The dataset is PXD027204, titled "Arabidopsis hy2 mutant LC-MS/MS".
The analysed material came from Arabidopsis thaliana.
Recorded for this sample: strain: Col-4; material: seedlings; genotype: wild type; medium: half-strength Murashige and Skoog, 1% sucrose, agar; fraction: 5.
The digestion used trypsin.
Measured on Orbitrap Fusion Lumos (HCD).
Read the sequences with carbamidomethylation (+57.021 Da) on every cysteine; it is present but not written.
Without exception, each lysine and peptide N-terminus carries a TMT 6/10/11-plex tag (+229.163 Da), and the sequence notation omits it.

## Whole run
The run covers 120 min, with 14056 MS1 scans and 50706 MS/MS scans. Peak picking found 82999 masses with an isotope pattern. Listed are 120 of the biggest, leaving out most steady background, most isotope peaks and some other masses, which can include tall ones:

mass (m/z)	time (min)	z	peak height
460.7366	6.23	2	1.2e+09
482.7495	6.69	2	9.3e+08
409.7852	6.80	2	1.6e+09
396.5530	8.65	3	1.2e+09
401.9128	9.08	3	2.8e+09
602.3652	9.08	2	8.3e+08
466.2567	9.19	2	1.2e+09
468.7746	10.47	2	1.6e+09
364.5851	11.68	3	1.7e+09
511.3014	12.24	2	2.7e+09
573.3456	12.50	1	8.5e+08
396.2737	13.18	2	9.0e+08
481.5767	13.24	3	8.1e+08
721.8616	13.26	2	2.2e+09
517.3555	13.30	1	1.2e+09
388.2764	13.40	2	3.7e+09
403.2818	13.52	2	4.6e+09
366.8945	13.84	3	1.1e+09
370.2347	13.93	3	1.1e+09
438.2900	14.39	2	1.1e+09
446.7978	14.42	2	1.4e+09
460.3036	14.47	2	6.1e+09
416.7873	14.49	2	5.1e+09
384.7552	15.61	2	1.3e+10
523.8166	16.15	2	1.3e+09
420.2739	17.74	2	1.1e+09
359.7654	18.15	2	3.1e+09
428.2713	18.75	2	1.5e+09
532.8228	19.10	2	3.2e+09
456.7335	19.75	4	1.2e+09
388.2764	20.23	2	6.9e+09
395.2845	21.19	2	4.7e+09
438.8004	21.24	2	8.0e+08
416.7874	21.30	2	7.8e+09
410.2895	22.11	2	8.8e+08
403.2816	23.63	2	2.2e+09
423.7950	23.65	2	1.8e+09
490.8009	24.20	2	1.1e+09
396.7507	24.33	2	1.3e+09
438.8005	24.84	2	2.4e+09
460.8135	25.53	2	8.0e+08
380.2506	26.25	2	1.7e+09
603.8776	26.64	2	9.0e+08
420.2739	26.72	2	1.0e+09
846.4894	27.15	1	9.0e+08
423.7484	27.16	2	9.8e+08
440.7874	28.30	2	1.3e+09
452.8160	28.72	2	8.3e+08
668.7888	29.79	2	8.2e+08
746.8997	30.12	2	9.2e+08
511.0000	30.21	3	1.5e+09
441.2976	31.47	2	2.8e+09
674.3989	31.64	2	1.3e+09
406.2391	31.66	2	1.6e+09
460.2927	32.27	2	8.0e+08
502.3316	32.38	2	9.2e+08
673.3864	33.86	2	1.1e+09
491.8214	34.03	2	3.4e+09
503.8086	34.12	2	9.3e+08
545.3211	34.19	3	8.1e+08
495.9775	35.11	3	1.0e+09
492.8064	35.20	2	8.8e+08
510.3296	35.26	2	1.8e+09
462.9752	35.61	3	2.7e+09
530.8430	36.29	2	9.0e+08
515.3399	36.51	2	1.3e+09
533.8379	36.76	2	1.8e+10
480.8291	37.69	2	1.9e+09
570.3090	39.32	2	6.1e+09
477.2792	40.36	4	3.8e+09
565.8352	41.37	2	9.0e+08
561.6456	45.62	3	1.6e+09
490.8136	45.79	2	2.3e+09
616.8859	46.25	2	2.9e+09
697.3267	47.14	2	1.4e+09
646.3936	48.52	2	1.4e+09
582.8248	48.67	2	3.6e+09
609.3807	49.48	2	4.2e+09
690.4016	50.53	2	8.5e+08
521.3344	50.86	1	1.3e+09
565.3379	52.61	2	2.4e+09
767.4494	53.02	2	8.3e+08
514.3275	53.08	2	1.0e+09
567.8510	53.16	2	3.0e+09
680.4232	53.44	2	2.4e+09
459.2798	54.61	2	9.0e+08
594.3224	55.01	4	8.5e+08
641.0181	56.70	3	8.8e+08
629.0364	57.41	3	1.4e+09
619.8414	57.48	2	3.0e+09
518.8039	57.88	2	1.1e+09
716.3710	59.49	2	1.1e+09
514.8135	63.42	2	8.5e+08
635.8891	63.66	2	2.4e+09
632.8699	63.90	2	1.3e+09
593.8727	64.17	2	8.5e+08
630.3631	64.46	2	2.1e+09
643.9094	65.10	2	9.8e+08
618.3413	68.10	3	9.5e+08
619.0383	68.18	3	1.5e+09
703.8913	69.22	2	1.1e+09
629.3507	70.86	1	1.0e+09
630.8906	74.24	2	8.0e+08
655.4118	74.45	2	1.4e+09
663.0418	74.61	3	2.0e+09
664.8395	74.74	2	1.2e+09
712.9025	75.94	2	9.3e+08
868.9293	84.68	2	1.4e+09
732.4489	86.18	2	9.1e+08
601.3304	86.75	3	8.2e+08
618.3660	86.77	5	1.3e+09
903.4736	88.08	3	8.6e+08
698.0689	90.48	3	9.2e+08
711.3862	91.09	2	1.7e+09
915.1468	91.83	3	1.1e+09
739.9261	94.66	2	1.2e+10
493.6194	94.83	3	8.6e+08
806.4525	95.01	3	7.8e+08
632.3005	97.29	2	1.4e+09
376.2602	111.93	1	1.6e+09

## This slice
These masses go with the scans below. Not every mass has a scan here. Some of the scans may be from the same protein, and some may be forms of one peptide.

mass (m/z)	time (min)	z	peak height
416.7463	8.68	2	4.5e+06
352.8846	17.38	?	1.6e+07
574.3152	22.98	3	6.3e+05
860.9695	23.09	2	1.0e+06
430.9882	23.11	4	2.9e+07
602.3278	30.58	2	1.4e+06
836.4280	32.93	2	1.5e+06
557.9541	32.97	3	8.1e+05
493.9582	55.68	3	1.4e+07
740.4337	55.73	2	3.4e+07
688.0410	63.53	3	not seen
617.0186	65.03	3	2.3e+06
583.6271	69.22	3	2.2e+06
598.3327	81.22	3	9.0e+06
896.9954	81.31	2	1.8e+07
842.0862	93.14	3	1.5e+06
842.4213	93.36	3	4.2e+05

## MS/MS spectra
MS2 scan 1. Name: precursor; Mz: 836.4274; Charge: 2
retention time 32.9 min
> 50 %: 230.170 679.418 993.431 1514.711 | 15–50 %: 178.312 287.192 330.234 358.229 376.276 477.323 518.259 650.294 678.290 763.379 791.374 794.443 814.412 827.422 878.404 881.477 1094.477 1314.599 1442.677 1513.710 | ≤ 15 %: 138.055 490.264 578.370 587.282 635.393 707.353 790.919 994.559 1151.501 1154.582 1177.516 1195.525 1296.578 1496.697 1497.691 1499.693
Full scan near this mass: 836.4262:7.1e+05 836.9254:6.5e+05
Best hit: GACCLSDTTTK - 0.99
Peak labels: 230.17 whole tag, 287.19 b1+, 330.23 a2+, 358.23 b2+, 376.28 y1+, 477.32 y2+, 490.26 a3+, 518.26 b3+, 578.37 y3+, 650.29 a4+, 678.29 b4+, 679.42 y4+, 763.38 a5+, 791.37 b5+, 794.44 y5+, 827.42 p-H2O++, 878.40 b6+, 881.48 y6+, 993.43 b7+, 994.56 y7+, 1094.48 b8+, 1154.58 y8+, 1177.52 b9-H2O+, 1195.53 b9+, 1296.58 b10+

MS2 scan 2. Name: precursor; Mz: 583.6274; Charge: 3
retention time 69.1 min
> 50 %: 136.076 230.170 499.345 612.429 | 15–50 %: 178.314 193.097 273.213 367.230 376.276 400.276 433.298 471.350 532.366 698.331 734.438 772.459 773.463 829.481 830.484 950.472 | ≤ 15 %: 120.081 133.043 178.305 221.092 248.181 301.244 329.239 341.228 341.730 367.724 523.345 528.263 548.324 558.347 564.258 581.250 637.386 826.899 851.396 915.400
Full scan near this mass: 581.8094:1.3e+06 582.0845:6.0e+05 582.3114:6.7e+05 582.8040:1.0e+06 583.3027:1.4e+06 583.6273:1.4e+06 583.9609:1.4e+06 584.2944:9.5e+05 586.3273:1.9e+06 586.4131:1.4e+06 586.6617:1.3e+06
Best hit: no reliable match

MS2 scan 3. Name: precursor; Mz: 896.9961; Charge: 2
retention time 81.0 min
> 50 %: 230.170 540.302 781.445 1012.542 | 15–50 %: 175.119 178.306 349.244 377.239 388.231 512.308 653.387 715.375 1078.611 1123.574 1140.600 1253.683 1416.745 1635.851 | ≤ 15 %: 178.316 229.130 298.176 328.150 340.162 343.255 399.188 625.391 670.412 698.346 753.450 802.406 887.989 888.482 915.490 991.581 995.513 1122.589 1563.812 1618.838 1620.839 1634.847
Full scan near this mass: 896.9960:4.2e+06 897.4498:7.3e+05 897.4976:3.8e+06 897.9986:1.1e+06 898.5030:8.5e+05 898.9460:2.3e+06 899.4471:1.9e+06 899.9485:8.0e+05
Best hit: FYIQPLSPTEAAAR - 0.99
Peak labels: 175.12 y1+, 229.13 y2-NH3+, 230.17 whole tag, 298.18 internal PLS, 328.15 internal PTE, 349.24 a1+, 377.24 b1+, 388.23 y4+, 399.19 internal PTEA, 512.31 a2+, 540.30 b2+, 625.39 a3+, 653.39 b3+, 698.35 y7-NH3+, 715.38 y7+, 753.45 a4+, 781.45 b4+, 802.41 y8+, 887.99 p-H2O++, 888.48 p-NH3++, 915.49 y9+, 991.58 b6+, 995.51 y10-NH3+, 1012.54 y10+, 1078.61 b7+, 1122.59 y11-H2O+, 1123.57 y11-NH3+, 1140.60 y11+, 1253.68 y12+, 1416.75 y13+

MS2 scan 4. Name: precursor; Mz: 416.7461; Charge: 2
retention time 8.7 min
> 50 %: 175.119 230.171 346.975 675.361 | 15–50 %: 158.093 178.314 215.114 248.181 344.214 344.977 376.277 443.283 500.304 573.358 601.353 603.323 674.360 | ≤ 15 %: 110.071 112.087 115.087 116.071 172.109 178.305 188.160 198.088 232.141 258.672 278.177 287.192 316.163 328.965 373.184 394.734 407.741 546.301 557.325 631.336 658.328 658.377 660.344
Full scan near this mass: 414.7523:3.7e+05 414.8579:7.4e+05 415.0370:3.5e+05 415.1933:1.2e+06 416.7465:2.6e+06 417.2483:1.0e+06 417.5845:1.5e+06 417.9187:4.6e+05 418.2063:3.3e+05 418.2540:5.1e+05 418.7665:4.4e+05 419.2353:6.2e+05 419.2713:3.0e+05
Best hit: GGVGTGR - 0.99
Peak labels: 112.09 imm(R-NH3), 158.09 y1-NH3+, 175.12 y1+, 215.11 y2-NH3+, 230.17 whole tag, 232.14 y2+, 287.19 b1+, 316.16 y3-NH3+, 344.21 b2+, 373.18 y4-NH3+, 407.74 p-H2O++, 443.28 b3+, 500.30 b4+, 546.30 y6+, 573.36 a5+, 601.35 b5+, 658.38 b6+

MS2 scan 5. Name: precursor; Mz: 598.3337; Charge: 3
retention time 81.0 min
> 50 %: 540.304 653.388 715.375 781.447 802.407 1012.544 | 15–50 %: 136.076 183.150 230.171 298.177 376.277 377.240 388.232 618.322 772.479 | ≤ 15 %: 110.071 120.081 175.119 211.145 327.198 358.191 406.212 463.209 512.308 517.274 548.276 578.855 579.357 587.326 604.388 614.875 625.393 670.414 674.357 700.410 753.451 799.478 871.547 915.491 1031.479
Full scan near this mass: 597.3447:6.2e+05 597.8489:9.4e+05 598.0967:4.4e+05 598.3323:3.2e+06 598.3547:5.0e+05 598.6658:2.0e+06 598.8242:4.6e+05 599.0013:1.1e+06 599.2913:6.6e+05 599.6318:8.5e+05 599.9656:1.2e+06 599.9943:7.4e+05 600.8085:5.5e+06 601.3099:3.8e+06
Same neutral mass as scan 3, in a different charge state and at about the same time. Recurring here: scan 3's b3+, b4+, y1+, y4+, y7+, y8+, y9+ and y10+.
Best hit: FYIQPLSPTEAAAR - 0.99
Peak labels: 120.08 imm(F), 136.08 imm(Y), 175.12 y1+, 183.15 internal PL-CO, 211.15 internal PL, 230.17 whole tag, 298.18 internal PLS, 358.19 y7++, 377.24 b1+, 388.23 y4+, 512.31 a2+, 517.27 y5+, 540.30 b2+, 618.32 y6+, 625.39 a3+, 653.39 b3+, 715.38 y7+, 753.45 a4+, 781.45 b4+, 802.41 y8+, 915.49 y9+, 1012.54 y10+

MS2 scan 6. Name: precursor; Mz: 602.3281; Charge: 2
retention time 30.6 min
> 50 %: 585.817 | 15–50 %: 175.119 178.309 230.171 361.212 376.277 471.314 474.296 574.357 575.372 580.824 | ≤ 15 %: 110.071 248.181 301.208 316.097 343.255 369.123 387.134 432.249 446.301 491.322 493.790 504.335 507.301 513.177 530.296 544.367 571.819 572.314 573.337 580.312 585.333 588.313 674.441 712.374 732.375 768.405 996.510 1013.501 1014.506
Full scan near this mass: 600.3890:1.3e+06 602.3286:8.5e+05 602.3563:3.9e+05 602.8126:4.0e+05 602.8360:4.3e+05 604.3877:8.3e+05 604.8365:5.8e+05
Best hit: not identified

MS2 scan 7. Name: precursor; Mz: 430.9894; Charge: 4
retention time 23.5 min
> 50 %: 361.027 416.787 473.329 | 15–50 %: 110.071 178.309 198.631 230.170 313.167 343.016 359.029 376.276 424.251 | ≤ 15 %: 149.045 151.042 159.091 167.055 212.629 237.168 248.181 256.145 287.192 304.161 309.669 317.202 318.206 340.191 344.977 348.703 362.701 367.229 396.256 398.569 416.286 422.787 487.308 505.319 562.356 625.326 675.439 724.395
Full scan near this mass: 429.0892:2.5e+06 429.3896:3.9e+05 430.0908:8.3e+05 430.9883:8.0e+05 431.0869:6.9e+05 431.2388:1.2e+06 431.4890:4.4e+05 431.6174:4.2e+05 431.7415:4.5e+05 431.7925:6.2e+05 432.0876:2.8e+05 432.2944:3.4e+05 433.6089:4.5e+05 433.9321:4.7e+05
Best hit: GHSNVWNSHPK - 0.99
Peak labels: 110.07 imm(H), 159.09 imm(W), 212.63 b2++, 230.17 whole tag, 237.17 y2++, 256.15 b3++, 287.19 b1+, 304.16 b4-H2O++, 313.17 b4++, 362.70 b5++, 376.28 y1+, 396.26 a2+, 424.25 b2+, 473.33 y2+, 625.33 b4+, 724.40 b5+

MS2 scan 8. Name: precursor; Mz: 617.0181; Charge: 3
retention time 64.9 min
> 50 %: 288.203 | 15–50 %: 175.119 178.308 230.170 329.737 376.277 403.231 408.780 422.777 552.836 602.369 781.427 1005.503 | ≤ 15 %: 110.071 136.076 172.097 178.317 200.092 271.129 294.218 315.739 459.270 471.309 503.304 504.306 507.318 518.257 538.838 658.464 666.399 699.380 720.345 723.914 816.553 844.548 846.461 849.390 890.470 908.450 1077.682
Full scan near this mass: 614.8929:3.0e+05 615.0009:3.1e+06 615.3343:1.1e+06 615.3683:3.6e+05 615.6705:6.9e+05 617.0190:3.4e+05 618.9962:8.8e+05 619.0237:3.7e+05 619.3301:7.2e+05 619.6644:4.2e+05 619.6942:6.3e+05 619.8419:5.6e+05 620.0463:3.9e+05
Best hit: KAWPYVQN(+0.98)DLR - 0.99
Peak labels: 136.08 imm(Y), 175.12 y1+, 230.17 whole tag, 288.20 y2+, 294.22 b1++, 329.74 b2++, 403.23 y3+, 422.78 b3++, 518.26 y4+, 552.84 b5++, 602.37 b6++, 658.46 b2+, 666.40 b7++, 723.91 b8++, 781.43 b9++, 816.55 a3+, 844.55 b3+, 908.45 y7+, 1005.50 y8+

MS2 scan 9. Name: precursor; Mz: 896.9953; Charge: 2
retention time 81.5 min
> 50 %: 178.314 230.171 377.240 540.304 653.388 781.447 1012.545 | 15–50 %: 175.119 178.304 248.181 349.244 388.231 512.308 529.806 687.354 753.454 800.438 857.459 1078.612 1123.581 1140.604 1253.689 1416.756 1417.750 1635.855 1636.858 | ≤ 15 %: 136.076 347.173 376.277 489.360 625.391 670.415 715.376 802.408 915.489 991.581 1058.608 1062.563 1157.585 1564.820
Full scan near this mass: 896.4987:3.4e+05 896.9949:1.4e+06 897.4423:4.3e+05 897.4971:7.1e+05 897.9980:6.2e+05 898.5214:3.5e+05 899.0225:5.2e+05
The same precursor as scan 3. Shared peaks include scan 3's y4+, y7+, y8+, y9+, y10+, y11+, y12+ and y13+.
Best hit: FYIQPLSPTEAAAR - 0.99
Peak labels: 136.08 imm(Y), 175.12 y1+, 230.17 whole tag, 349.24 a1+, 377.24 b1+, 388.23 y4+, 512.31 a2+, 540.30 b2+, 625.39 a3+, 653.39 b3+, 715.38 y7+, 753.45 a4+, 781.45 b4+, 802.41 y8+, 915.49 y9+, 991.58 b6+, 1012.55 y10+, 1078.61 b7+, 1123.58 y11-NH3+, 1140.60 y11+, 1253.69 y12+, 1416.76 y13+, 1417.75 y13+ isotope

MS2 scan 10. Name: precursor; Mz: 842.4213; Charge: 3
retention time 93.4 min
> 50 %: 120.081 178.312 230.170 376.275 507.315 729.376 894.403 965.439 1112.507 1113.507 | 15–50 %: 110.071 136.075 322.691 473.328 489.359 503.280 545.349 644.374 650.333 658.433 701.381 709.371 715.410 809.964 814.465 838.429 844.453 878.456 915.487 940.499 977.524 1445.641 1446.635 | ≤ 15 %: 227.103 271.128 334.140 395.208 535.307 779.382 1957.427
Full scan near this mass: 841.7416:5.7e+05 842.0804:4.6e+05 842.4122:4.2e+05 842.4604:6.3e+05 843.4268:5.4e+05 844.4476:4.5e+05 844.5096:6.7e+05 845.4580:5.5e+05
Best hit: TAGGFSGAVISGLSQGSGEYFM(+15.99)R via the M+1 peak - 0.55
Peak labels: 120.08 imm(F), 136.08 imm(Y), 230.17 whole tag, 878.46 b8+, 977.52 b9+

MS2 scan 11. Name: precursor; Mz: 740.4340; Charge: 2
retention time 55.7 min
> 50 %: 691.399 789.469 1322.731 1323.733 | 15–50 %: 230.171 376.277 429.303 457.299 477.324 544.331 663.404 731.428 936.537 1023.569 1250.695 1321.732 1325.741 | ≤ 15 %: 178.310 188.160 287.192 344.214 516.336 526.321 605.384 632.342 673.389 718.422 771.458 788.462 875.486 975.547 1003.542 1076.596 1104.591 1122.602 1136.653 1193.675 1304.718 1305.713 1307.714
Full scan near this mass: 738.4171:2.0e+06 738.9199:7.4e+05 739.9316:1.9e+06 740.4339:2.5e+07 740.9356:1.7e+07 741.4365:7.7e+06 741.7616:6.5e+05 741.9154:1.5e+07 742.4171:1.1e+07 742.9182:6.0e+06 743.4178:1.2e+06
Best hit: GGLSFPSQTK - 0.99
Peak labels: 230.17 whole tag, 287.19 b1+, 344.21 b2+, 376.28 y1+, 429.30 a3+, 457.30 b3+, 477.32 y2+, 516.34 a4+, 526.32 b4-H2O+, 544.33 b4+, 605.38 y3+, 663.40 a5+, 673.39 b5-H2O+, 691.40 b5+, 731.43 p-H2O++, 771.46 y5-H2O+, 789.47 y5+, 875.49 b7+, 936.54 y6+, 975.55 a8+, 1003.54 b8+, 1023.57 y7+, 1076.60 a9+, 1104.59 b9+, 1136.65 y8+, 1193.68 y9+

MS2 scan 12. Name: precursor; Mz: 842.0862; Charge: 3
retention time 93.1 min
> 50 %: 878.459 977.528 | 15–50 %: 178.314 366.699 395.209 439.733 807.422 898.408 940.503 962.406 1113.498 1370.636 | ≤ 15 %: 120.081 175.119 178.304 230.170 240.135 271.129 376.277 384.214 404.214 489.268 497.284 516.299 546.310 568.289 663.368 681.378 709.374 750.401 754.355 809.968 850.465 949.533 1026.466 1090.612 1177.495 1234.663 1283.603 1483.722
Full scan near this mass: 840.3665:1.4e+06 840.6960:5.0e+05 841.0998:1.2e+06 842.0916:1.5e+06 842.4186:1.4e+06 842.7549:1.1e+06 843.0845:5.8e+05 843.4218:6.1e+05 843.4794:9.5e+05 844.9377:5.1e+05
Best hit: TAGGFSGAVISGLSQGSGEYFM(+15.99)R - 0.99
Peak labels: 120.08 imm(F), 175.12 y1+, 230.17 whole tag, 516.30 b4+, 568.29 y4-CH4SO+, 663.37 b5+, 750.40 b6+, 754.36 y6-CH4SO+, 807.42 b7+, 850.47 a8+, 878.46 b8+, 898.41 y8-CH4SO+, 949.53 a9+, 962.41 y8+, 977.53 b9+, 1026.47 y9-CH4SO+, 1090.61 b10+, 1113.50 y10-CH4SO+, 1177.50 y10+, 1234.66 b12+, 1283.60 y12-CH4SO+, 1370.64 y13-CH4SO+, 1483.72 y14-CH4SO+

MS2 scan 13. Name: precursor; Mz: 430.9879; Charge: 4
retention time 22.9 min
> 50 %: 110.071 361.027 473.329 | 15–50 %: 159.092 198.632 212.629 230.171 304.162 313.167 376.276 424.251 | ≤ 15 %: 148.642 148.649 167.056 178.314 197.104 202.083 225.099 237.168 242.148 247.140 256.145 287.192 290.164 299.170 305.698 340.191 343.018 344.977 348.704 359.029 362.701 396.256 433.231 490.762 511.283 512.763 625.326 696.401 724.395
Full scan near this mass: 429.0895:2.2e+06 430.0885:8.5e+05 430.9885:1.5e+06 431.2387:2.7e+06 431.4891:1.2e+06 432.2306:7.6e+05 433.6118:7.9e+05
Same precursor as scan 7. The peaks in common include that scan's b3++, b4+, b4++, b5+, b5++, y1+, y2+ and y2++.
Best hit: GHSNVWNSHPK - 0.99
Peak labels: 110.07 imm(H), 159.09 imm(W), 197.10 internal HS-CO, 202.08 internal SN, 212.63 b2++, 225.10 internal HS, 230.17 whole tag, 237.17 y2++, 247.14 b3-H2O++, 256.15 b3++, 287.19 b1+, 304.16 b4-H2O++, 305.70 y3++, 313.17 b4++, 362.70 b5++, 376.28 y1+, 396.26 a2+, 424.25 b2+, 433.23 y9+++, 473.33 y2+, 490.76 y6-NH3++, 511.28 b3+, 512.76 b7++, 625.33 b4+, 696.40 a5+, 724.40 b5+

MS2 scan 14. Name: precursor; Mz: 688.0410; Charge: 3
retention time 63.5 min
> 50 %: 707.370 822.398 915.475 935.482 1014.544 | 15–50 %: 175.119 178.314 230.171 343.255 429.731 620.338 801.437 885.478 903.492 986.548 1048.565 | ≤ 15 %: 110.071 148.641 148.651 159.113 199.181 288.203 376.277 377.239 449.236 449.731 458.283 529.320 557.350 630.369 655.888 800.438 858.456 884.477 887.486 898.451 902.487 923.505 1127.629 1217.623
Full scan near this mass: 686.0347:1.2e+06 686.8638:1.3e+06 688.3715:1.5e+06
Best hit: LDATGNGGVIIDSGTSVTR - 0.99
Peak labels: 175.12 y1+, 230.17 whole tag, 343.26 b1+, 458.28 b2+, 529.32 b3+, 620.34 y6+, 630.37 b4+, 707.37 y7+, 801.44 b6+, 822.40 y8+, 858.46 b7+, 887.49 a8+, 898.45 b8-NH3+, 915.48 b8+, 935.48 y9+, 986.55 a9+, 1014.54 b9+, 1048.57 y10+, 1127.63 b10+

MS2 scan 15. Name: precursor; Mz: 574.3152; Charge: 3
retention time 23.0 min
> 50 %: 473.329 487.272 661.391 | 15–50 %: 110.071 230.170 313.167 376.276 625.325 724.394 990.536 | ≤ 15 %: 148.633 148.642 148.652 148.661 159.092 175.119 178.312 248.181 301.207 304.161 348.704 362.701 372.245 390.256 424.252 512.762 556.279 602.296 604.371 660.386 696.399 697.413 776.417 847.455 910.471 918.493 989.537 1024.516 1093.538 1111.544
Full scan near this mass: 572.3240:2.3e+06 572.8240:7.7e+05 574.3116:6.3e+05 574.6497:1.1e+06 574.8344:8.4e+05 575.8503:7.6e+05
The same neutral mass as scan 13, in a different charge state and at about the same time. The peaks in common include scan 13's b2+, b4+, b4++, b5+, b5++, b7++, y1+ and y2+.
Best hit: GHSNVWNSHPK - 0.99
Peak labels: 110.07 imm(H), 159.09 imm(W), 230.17 whole tag, 304.16 b4-H2O++, 313.17 b4++, 362.70 b5++, 376.28 y1+, 424.25 b2+, 473.33 y2+, 512.76 b7++, 556.28 b8++, 625.33 b4+, 696.40 a5+, 697.41 y4+, 724.39 b5+, 910.47 b6+, 1024.52 b7+, 1093.54 b8-H2O+, 1111.54 b8+

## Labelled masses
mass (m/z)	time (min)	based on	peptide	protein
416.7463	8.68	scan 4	GGVGTGR	hypothetical protein (A0A7G2F7V6)
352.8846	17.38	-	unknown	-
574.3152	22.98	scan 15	GHSNVWNSHPK	RPS29A
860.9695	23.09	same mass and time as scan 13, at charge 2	GHSNVWNSHPK	RPS29A
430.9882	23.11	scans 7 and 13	GHSNVWNSHPK	RPS29A
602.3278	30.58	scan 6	unknown	-
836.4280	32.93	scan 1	GACCLSDTTTK	hypothetical protein (A0A7G2F7V6)
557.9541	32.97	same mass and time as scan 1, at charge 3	GACCLSDTTTK	hypothetical protein (A0A7G2F7V6)
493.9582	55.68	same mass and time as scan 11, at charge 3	GGLSFPSQTK	F15G16.210
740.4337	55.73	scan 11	GGLSFPSQTK	F15G16.210
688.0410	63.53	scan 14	LDATGNGGVIIDSGTSVTR	F15G16.210
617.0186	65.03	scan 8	KAWPYVQN(+0.98)DLR	PSBQ2 (or a close relative)
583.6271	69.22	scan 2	unknown	-
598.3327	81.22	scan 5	FYIQPLSPTEAAAR	PSBQ2
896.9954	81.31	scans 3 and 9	FYIQPLSPTEAAAR	PSBQ2
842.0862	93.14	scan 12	TAGGFSGAVISGLSQGSGEYFM(+15.99)R	F15G16.210
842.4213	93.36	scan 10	TAGGFSGAVISGLSQGSGEYFM(+15.99)R via the M+1 peak (uncertain)	F15G16.210, if the peptide is right

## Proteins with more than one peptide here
- Scans 1 and 4: 2 peptides of hypothetical protein (AT9943_LOCUS17359, A0A7G2F7V6). These scans cover residues 239-249 and 660-666 of its 1493 residues.
- Scans 3, 5, 8 and 9: 2 peptides of Oxygen-evolving enhancer protein 3-2, chloroplastic (PSBQ2, Q41932). These scans cover residues 119-132 and 150-160 of its 230 residues. 1 of the peptides could also come from a close relative.
- Scans 11, 12 and 14: 3 peptides of Eukaryotic aspartyl protease family protein (F15G16.210, Q9M356). These scans cover residues 116-138, 267-276 and 353-371 of its 483 residues. Scan 10 may belong here too.